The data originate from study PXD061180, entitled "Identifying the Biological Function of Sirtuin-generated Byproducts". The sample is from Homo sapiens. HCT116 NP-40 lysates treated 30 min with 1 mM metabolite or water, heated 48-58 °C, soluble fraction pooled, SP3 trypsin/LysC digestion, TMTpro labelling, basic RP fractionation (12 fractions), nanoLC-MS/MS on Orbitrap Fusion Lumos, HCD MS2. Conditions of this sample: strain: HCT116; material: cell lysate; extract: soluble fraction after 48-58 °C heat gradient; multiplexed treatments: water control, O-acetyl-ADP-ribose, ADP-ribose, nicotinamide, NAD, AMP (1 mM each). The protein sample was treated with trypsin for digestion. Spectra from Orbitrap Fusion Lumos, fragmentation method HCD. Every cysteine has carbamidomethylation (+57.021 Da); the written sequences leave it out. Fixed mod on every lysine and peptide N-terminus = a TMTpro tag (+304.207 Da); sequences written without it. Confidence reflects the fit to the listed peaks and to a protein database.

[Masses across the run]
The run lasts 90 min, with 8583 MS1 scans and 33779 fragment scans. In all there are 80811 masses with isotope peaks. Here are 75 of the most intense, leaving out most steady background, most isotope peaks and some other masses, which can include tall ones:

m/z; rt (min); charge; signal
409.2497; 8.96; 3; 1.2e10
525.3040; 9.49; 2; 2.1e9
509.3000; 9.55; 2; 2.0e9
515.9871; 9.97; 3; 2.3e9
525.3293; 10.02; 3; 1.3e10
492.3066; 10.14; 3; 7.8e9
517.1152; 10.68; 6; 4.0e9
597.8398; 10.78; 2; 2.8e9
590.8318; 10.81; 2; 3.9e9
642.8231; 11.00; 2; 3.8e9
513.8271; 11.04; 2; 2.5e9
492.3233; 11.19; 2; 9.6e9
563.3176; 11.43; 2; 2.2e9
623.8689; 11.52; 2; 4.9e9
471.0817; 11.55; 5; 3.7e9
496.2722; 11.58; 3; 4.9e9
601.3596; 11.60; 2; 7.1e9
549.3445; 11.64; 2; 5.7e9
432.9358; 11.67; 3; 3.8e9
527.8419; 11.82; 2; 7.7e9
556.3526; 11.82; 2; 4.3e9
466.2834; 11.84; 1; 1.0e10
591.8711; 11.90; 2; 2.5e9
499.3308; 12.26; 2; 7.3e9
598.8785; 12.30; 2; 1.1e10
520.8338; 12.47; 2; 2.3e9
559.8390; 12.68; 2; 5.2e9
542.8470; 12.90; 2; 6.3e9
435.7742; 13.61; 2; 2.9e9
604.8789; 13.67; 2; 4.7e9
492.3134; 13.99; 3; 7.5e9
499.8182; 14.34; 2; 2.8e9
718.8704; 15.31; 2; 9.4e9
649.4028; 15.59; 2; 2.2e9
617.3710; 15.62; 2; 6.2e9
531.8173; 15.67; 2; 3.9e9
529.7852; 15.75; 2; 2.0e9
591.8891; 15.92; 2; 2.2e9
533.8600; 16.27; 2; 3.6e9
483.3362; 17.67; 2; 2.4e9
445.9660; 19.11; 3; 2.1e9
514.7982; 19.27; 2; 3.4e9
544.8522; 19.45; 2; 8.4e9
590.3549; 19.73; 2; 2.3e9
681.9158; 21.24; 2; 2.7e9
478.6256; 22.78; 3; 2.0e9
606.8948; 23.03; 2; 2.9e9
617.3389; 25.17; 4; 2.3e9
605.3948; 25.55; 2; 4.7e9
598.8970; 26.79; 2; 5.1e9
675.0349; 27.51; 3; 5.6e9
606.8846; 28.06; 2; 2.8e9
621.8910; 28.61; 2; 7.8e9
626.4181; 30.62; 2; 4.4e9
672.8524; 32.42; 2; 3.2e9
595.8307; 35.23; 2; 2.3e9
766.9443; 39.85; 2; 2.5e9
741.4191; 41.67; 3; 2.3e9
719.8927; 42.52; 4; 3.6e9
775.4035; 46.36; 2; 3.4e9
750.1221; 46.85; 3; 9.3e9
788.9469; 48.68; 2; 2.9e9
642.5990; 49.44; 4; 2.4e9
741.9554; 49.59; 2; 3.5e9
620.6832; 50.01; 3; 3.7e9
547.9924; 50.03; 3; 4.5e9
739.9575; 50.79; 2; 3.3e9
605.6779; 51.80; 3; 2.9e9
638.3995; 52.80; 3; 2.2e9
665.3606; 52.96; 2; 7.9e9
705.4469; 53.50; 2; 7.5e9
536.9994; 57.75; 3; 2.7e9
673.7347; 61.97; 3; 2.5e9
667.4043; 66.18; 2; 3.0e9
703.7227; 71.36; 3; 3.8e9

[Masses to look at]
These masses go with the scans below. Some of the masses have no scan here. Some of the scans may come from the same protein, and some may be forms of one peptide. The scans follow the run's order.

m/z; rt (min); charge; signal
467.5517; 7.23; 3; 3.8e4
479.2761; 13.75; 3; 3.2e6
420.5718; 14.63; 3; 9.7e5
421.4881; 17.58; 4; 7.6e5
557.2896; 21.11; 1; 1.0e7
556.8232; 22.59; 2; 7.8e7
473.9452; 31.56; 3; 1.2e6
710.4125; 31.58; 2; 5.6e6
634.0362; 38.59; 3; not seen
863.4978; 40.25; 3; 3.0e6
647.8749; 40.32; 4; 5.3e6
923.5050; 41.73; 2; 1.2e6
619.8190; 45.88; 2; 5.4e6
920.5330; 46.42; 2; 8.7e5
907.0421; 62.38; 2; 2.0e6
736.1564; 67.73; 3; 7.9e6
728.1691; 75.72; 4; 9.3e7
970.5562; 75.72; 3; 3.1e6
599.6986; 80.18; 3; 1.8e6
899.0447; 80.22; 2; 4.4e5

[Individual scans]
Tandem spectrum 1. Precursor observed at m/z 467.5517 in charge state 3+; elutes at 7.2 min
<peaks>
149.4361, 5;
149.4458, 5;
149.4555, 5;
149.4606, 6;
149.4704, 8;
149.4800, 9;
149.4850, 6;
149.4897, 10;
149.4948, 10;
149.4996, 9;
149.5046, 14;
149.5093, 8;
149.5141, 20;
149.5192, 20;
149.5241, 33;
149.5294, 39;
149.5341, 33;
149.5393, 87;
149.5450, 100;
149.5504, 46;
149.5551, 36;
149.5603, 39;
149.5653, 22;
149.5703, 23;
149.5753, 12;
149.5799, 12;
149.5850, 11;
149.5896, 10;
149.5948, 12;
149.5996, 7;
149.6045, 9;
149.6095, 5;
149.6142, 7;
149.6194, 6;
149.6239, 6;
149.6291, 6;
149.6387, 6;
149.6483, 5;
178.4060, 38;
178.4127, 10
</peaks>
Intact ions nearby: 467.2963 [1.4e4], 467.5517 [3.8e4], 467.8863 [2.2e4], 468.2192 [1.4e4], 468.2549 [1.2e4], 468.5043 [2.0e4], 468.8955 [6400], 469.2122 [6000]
Peak assignments: no assignments
ID: none found

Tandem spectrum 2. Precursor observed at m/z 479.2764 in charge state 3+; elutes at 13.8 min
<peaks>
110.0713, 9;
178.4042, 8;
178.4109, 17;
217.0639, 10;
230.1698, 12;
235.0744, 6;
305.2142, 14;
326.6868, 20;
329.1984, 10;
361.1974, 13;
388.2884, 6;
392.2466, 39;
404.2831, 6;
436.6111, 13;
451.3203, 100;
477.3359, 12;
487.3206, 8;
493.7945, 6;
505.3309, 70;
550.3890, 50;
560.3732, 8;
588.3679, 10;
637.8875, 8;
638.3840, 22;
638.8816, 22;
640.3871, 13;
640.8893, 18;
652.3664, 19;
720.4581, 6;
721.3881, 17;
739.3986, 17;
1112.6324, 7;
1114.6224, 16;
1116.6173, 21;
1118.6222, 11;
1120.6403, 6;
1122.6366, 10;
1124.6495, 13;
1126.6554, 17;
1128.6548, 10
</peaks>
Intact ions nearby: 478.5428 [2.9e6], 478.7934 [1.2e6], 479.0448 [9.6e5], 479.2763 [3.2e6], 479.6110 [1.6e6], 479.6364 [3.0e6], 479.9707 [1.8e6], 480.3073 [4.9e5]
Peak assignments: y1 +K (451.3203), y2 +V (550.3890), b1 +S (392.2466), b2 +I (505.3309), b3 +M(ox) (652.3664), b4 +S (739.3986), y4-CH4SO (720.4581), b2-H2O (487.3206), b3-CH4SO (588.3679), b4-H2O (721.3881), a2 (477.3359), internal-M(ox)S-H2O (217.0639), internal-M(ox)S (235.0744), cleaved tag (305.2142)
ID: SIM(ox)SM(ox)VK
Posterior probability: 99%

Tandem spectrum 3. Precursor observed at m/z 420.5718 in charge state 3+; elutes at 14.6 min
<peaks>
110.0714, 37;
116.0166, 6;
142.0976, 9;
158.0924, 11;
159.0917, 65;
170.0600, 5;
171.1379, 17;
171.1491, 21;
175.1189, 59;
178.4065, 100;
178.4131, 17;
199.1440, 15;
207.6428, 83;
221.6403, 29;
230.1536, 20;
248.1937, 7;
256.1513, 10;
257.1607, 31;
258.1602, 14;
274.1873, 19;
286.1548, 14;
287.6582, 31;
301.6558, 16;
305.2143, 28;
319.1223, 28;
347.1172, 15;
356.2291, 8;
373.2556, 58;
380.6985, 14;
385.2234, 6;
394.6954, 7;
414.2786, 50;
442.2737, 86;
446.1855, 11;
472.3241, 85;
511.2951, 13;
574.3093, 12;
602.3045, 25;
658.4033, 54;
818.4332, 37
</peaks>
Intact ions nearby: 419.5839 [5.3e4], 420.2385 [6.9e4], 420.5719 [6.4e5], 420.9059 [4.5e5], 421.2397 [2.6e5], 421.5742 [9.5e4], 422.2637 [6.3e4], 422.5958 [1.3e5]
Peak assignments: y1 +R (175.1189), y2 +V (274.1873), y3 +V (373.2556), y4 +V (472.3241), y5 +W (658.4033), y6 +C (818.4332), b1 +H (442.2737), b1++ (221.6403), b2 +C (602.3045), b2++ (301.6558), b3++ +W (394.6954), y1-NH3 (158.0924), y2-NH3 (257.1607), y3-NH3 (356.2291), a1 (414.2786), a2 (574.3093), internal-VV-CO (171.1491), internal-VV (199.1440), internal-WV-CO (258.1602), internal-WV (286.1548), internal-CW-CO (319.1223), internal-CW (347.1172), internal-WVV (385.2234), internal-CWV (446.1855), immonium H (110.0714), immonium W (159.0917), cleaved tag (305.2143)
ID: HCWVVVR
Posterior probability: 99%

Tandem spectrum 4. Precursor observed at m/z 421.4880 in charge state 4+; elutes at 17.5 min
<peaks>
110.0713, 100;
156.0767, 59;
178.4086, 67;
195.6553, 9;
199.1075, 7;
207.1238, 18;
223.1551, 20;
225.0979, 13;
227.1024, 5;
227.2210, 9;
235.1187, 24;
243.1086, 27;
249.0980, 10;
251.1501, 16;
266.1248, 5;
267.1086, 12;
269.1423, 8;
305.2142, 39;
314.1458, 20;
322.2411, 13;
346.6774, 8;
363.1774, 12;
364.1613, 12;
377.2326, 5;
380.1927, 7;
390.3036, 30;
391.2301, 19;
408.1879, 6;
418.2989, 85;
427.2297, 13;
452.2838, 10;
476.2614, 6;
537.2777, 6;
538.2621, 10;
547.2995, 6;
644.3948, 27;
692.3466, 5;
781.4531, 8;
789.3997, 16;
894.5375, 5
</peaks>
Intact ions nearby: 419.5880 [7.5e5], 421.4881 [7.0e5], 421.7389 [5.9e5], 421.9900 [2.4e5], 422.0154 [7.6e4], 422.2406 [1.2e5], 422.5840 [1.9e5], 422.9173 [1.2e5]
Peak assignments: y1 +H (156.0767), y2 +S (243.1086), y3 +A (314.1458), y4 +I (427.2297), y6 +HQ (692.3466), y6++ (346.6774), y7 +P (789.3997), b1 +I (418.2989), b3 +PE (644.3948), b4 +H (781.4531), b4++ (391.2301), b5 +L (894.5375), y2-H2O (225.0979), y5-H2O (537.2777), y5-NH3 (538.2621), y5-H2O++ (269.1423), a1 (390.3036), internal-PE-CO (199.1075), internal-PH-CO (207.1238), internal-HL-CO (223.1551), internal-PE (227.1024), internal-PH (235.1187), internal-EH-H2O (249.0980), internal-HL (251.1501), internal-HQ (266.1248), internal-EH (267.1086), internal-PHQ (363.1774), internal-PEH (364.1613), internal-EHL (380.1927), internal-LPHQ (476.2614), internal-PHQIA (547.2995), immonium H (110.0713), cleaved tag (305.2142)
ID: IPEHLPHQIASH
Posterior probability: 99%

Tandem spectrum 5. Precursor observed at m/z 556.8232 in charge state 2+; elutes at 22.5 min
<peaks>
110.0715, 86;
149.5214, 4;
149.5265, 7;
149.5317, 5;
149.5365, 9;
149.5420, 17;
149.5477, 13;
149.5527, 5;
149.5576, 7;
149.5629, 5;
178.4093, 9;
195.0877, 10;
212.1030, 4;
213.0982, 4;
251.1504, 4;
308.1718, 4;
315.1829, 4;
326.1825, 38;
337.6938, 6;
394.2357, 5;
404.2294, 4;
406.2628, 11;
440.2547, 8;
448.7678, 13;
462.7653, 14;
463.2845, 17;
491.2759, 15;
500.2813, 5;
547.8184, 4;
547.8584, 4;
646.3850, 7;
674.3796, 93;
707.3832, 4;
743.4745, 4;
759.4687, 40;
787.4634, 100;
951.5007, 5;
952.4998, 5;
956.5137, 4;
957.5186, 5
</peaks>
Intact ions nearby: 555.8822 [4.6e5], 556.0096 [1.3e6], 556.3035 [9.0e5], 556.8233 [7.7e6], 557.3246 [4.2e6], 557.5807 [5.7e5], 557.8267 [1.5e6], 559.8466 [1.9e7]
Peak assignments: y3 +HGL (326.1825), y7 (707.3832), b1 +T (406.2628), b2 +G (463.2845), b4 +PN (674.3796), b5 +L (787.4634), b6++ +H (462.7653), b7++ +G (491.2759), y3-H2O (308.1718), a4 (646.3850), a5 (759.4687), prec-H2O++ (547.8184), internal-HG (195.0877), internal-PN (212.1030), internal-LH (251.1504), immonium H (110.0715)
ID: TGPNLHGL
Posterior probability: 99%

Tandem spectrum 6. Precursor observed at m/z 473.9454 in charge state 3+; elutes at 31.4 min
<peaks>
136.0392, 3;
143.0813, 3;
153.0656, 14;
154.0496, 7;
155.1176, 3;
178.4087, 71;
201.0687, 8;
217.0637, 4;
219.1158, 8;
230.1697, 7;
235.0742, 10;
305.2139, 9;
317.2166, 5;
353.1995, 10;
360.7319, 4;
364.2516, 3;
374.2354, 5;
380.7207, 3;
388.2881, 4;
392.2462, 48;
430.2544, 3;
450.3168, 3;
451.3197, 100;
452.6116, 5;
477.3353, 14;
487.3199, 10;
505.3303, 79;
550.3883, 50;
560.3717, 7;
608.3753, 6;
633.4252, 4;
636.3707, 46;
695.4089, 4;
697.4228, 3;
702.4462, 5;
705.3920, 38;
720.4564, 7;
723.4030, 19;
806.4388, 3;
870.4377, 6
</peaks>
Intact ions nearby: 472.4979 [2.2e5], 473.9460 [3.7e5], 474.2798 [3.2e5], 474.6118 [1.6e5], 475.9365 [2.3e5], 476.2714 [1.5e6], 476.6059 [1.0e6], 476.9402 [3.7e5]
Against scan 2, this peptide measures about 15.99 Da lighter. Shared peaks include that scan's b1, b2, y1 and y2. Moved by the same mass: that scan's b3 to 636.3707, b4 to 723.4030.
Peak assignments: y1 +K (451.3197), y2 +V (550.3883), y3 +M(ox) (697.4228), b1 +S (392.2462), b2 +I (505.3303), b3 +M (636.3707), b4 +S (723.4030), b5 +M(ox) (870.4377), y3-CH4SO (633.4252), y4-CH4SO (720.4564), b2-H2O (487.3199), b4-H2O (705.3920), b5-CH4SO (806.4388), a1 (364.2516), a2 (477.3353), a3 (608.3753), a4 (695.4089), prec-CH4SO+++ (452.6116), internal-SM(ox)-H2O (217.0637), internal-SM(ox) (235.0742), cleaved tag (305.2139)
ID: SIMSM(ox)VK
Posterior probability: 99%

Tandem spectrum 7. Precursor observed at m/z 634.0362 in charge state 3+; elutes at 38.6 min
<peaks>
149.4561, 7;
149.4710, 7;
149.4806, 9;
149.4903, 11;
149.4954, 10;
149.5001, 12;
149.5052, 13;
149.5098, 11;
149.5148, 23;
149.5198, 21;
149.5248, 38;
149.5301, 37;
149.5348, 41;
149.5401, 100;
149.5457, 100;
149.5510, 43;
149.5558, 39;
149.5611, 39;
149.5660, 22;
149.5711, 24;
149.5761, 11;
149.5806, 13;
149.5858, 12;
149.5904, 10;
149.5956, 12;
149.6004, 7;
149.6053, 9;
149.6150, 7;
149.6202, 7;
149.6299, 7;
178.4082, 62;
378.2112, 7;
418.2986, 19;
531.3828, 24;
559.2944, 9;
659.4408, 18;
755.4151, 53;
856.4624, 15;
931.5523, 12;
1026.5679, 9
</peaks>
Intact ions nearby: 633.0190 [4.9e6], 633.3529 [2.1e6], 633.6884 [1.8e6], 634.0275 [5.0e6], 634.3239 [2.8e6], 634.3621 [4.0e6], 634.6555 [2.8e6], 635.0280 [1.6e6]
Peak assignments: y5 (559.2944), y7 +PV (755.4151), y7++ (378.2112), y8 +T (856.4624), y10 +GL (1026.5679), b1 +L (418.2986), b2 +I (531.3828), b3 +Q (659.4408), b6 +QSG (931.5523)
ID: LIQQSGLTPVQAQGR
Posterior probability: 99%

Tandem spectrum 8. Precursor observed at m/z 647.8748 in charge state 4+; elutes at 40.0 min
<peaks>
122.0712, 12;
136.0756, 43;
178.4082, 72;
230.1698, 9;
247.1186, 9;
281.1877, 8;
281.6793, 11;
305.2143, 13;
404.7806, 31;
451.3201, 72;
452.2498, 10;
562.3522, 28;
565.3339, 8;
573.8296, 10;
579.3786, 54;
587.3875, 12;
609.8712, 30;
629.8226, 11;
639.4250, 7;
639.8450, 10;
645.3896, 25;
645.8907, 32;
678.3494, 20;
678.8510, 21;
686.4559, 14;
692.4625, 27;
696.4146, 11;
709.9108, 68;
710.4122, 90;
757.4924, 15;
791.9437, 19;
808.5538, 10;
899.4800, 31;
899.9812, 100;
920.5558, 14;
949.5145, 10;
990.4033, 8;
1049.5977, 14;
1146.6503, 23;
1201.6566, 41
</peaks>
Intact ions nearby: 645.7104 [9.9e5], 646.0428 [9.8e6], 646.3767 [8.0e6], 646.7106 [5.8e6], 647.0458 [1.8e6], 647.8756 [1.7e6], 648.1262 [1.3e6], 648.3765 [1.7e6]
Peak assignments: y1 +K (451.3201), y2 +Q (579.3786), y3 +L (692.4625), b2 +AK (808.5538), b2++ (404.7806), b6++ (609.8712), b7++ +A (645.3896), b8++ +E (709.9108), b11++ +YTD (899.4800), y2-NH3 (562.3522), y2-NH3++ (281.6793), immonium Y (136.0756), cleaved tag (305.2143), b7++ isotope (645.8907), b8++ isotope (710.4122)
ID: AKPPSEAEYTDVLQK
Posterior probability: 99%

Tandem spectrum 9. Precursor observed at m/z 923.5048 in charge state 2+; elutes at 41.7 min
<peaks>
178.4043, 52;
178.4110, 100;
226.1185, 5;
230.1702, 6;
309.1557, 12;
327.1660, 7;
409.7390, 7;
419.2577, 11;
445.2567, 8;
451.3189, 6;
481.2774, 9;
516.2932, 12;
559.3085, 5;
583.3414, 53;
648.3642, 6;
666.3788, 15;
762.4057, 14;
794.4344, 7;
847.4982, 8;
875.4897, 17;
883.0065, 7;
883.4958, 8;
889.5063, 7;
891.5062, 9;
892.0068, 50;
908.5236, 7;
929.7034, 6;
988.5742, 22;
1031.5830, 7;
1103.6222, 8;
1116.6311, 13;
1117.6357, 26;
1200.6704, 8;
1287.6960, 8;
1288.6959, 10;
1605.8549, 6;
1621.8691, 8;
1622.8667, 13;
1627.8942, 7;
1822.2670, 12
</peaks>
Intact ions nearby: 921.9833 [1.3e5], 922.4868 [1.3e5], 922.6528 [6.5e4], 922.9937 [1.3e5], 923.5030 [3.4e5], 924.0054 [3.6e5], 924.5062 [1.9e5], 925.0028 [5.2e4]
Peak assignments: y5 (559.3085), b6 (889.5063), b8 +AA (1031.5830), b11 +AAN (1287.6960), b11 isotope (1288.6959)
ID: QSNALAAAAANPQTLT
Posterior probability: 60%

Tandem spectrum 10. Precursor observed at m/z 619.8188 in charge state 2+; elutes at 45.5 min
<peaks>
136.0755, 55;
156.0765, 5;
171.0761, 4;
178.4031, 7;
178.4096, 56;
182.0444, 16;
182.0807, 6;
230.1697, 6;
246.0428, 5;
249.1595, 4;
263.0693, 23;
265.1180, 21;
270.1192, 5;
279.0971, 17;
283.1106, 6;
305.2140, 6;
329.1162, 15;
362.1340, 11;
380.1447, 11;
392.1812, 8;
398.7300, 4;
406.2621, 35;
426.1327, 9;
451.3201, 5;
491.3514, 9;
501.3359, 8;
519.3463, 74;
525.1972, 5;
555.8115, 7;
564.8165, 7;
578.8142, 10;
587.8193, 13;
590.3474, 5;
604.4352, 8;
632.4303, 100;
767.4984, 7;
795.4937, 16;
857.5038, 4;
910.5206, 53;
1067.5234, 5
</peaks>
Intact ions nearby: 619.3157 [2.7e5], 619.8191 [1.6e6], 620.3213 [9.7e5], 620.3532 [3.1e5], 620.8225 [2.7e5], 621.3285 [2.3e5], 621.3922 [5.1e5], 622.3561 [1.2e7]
Peak assignments: y1 +Y (182.0807), y2 +M(ox) (329.1162), b1 +T (406.2621), b2 +I (519.3463), b3 +L (632.4303), b4 +Y (795.4937), b5 +D (910.5206), y2-CH4SO (265.1180), y3-CH4SO (380.1447), y3-H2O (426.1327), b2-H2O (501.3359), a2 (491.3514), a3 (604.4352), a4 (767.4984), prec-CH4SO++ (587.8193), internal-DM(ox) (263.0693), internal-YD (279.0971), internal-LYD (392.1812), immonium Y (136.0755), cleaved tag (305.2140)
ID: TILYDM(ox)Y
Posterior probability: 99%

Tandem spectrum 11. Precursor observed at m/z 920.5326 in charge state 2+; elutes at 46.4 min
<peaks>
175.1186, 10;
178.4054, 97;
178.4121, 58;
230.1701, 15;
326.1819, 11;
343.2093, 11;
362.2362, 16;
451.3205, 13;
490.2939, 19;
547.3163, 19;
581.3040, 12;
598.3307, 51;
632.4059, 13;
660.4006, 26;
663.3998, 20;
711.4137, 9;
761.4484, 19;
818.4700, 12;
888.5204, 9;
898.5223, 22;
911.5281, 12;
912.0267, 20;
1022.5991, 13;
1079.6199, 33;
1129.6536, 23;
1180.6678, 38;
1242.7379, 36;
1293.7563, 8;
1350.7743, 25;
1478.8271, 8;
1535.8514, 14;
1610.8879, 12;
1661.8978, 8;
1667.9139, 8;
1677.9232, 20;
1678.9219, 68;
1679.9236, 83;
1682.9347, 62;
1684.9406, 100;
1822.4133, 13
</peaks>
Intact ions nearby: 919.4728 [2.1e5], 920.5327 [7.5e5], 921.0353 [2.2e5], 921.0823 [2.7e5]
Peak assignments: y1 +R (175.1186), y3 +PA (343.2093), y6 +PGT (598.3307), y7 +L (711.4137), y10 +PTL (1022.5991), y11 +G (1079.6199), y12 +T (1180.6678), y13 +L (1293.7563), y14 +G (1350.7743), y15 +Q (1478.8271), b1 +G (362.2362), b2 +Q (490.2939), b3 +G (547.3163), b4 +L (660.4006), b5 +T (761.4484), b6 +G (818.4700), b9 +PTL (1129.6536), b10 +L (1242.7379), y3-NH3 (326.1819), y6-NH3 (581.3040), a4 (632.4059), prec-H2O++ (911.5281), prec-NH3++ (912.0267)
ID: GQGLTGPTLLPGTPAR
Posterior probability: 99%

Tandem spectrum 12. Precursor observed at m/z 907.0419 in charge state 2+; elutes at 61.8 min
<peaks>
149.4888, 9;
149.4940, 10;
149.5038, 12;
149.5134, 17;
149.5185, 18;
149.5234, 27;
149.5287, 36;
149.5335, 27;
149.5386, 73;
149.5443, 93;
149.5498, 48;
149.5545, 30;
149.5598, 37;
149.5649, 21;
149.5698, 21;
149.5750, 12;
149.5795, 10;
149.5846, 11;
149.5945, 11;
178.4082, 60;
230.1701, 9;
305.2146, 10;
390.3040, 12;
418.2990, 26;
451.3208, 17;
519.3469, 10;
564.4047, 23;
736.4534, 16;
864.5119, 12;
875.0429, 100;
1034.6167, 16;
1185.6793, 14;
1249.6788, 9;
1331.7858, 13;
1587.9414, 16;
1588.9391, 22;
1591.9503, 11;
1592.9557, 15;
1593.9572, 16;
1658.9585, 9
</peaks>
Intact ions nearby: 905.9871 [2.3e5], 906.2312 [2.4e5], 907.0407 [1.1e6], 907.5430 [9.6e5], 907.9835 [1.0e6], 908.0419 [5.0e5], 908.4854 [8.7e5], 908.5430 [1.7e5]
Peak assignments: y1 +K (451.3208), y2 +L (564.4047), y4 +GD (736.4534), y5 +Q (864.5119), y7 +GI (1034.6167), b1 +I (418.2990), b2 +T (519.3469), b9 (1249.6788), y10-CH4SO (1331.7858), b9-CH4SO (1185.6793), a1 (390.3040), prec-CH4SO++ (875.0429), cleaved tag (305.2146)
ID: ITM(ox)LGIQGDLK
Posterior probability: 90%

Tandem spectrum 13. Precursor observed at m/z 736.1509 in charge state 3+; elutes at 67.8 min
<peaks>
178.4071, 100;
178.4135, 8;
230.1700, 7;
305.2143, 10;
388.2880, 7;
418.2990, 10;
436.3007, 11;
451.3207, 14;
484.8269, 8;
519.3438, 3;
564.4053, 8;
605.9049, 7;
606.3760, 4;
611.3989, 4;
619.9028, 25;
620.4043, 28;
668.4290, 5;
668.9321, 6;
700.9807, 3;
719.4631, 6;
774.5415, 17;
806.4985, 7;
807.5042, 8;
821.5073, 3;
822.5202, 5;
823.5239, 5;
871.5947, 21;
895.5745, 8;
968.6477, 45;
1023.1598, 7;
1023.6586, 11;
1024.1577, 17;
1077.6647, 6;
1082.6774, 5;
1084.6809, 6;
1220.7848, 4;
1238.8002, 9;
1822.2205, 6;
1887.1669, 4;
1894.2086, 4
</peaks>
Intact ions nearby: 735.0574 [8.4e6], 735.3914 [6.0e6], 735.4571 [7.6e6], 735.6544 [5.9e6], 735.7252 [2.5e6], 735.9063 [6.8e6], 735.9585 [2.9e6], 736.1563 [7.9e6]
Peak assignments: y1 +K (451.3207), y2 +I (564.4053), y4 +PL (774.5415), y5 +P (871.5947), y5++ (436.3007), y6 +P (968.6477), y6++ (484.8269), y7++ +K (700.9807), b1 +I (418.2990), b2 +T (519.3438), b3 +S (606.3760), b4 +L (719.4631), b5 +S (806.4985), b6 +K (1238.8002), b6++ (619.9028), b7++ +P (668.4290), b6-H2O (1220.7848), cleaved tag (305.2143), b6++ isotope (620.4043), b7++ isotope (668.9321)
ID: ITSLSKPPPLIK
Posterior probability: 99%

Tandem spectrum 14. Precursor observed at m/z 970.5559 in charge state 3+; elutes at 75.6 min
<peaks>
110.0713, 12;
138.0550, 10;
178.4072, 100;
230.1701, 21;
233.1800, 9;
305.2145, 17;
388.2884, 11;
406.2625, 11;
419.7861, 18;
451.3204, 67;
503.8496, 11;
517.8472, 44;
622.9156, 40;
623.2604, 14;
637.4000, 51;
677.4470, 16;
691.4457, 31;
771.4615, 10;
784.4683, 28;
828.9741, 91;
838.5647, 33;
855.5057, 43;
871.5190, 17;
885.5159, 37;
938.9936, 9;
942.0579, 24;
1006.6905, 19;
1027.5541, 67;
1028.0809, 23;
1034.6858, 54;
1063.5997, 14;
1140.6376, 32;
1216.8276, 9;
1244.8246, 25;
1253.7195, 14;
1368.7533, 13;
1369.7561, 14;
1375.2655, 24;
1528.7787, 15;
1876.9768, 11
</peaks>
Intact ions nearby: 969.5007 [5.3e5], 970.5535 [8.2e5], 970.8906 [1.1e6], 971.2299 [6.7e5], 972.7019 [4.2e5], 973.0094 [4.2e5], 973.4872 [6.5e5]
Peak assignments: y1 +K (451.3204), y2 +W (637.4000), y3 +F (784.4683), y4 +A (855.5057), y6 +GD (1027.5541), y7 +I (1140.6376), y8 +I (1253.7195), y9 +D (1368.7533), y10 +C (1528.7787), b1 +T (406.2625), b2 +K (838.5647), b2++ (419.7861), b4 +PV (1034.6858), b4++ (517.8472), b6 +PL (1244.8246), b6++ (622.9156), b7++ +H (691.4457), b8++ +C (771.4615), b9++ +D (828.9741), b10++ +I (885.5159), b11++ +I (942.0579), b13++ +GD (1028.0809), b14++ +A (1063.5997), a4 (1006.6905), a6 (1216.8276), internal-PLHCD (623.2604), immonium H (110.0713), cleaved tag (305.2145), y9 isotope (1369.7561)
ID: TKPVPLHCDIIGDAFWK
Posterior probability: 99%

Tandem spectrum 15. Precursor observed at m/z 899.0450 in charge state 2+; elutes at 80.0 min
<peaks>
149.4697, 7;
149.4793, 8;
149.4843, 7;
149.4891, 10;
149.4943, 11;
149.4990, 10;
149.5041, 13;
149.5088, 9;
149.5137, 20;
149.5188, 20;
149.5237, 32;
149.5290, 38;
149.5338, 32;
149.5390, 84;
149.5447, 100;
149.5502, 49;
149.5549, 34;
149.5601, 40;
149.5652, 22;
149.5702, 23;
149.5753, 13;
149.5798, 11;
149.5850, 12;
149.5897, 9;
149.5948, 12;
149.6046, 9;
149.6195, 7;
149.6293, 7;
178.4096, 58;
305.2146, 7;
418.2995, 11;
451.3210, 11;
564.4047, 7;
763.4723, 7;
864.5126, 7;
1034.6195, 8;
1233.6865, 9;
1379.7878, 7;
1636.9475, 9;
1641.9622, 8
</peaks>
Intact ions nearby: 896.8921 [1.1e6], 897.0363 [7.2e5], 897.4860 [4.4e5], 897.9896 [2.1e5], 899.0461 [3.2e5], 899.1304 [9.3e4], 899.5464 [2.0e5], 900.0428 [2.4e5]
Against scan 12, this peptide measures about 15.99 Da lighter. The peaks in common include that scan's b1, y1, y2, y5 and y7. Moved by the same mass: scan 12's b9 to 1233.6865.
Peak assignments: y1 +K (451.3210), y2 +L (564.4047), y5 +QGD (864.5126), y7 +GI (1034.6195), y10 +TML (1379.7878), b1 +I (418.2995), b4 +TML (763.4723), b9 (1233.6865), cleaved tag (305.2146)
ID: ITMLGIQGDLK
Posterior probability: 90%

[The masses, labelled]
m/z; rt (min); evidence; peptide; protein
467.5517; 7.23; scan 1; unknown; -
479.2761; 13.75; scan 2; SIM(ox)SM(ox)VK; OGA
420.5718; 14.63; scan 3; HCWVVVR; THG1L
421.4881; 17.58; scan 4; IPEHLPHQIASH; JMJD1C
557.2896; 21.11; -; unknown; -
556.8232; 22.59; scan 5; TGPNLHGL; CYCS
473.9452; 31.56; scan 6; SIMSM(ox)VK; OGA
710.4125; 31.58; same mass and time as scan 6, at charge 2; SIMSM(ox)VK; OGA
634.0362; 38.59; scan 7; LIQQSGLTPVQAQGR; THG1L
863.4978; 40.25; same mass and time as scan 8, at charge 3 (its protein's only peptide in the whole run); AKPPSEAEYTDVLQK; EPS8L1 (rests on one peptide)
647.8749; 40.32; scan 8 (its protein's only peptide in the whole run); AKPPSEAEYTDVLQK; EPS8L1 (rests on one peptide)
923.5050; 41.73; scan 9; QSNALAAAAANPQTLT (uncertain); JMJD1C, if the peptide is right
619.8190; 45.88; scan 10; TILYDM(ox)Y; OGA
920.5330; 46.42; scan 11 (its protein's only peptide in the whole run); GQGLTGPTLLPGTPAR; EHHADH (rests on one peptide)
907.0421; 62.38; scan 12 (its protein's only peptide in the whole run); ITM(ox)LGIQGDLK; FUCA1 (rests on one peptide)
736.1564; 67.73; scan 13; ITSLSKPPPLIK; JMJD1C
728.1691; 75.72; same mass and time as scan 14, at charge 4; TKPVPLHCDIIGDAFWK; THG1L
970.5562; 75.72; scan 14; TKPVPLHCDIIGDAFWK; THG1L
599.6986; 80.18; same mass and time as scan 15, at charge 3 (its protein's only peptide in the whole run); ITMLGIQGDLK; FUCA1 (rests on one peptide)
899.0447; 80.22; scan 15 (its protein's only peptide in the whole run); ITMLGIQGDLK; FUCA1 (rests on one peptide)

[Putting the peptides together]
- Scans 2, 6 and 10: 2 peptides of Protein O-GlcNAcase (OGA, O60502). These scans cover residues 635-641 and 649-655 of its 916 residues.
- Scans 3, 7 and 14: 3 peptides of Probable tRNA(His) guanylyltransferase (THG1L, Q9NWX6). These scans cover residues 50-56, 193-207 and 272-288 of its 298 residues.
- Scans 4 and 13: 2 peptides of Probable JmjC domain-containing histone demethylation protein 2C (JMJD1C, Q15652). These scans cover residues 1140-1151 and 1163-1174 of its 2540 residues. Scan 9 may belong here too.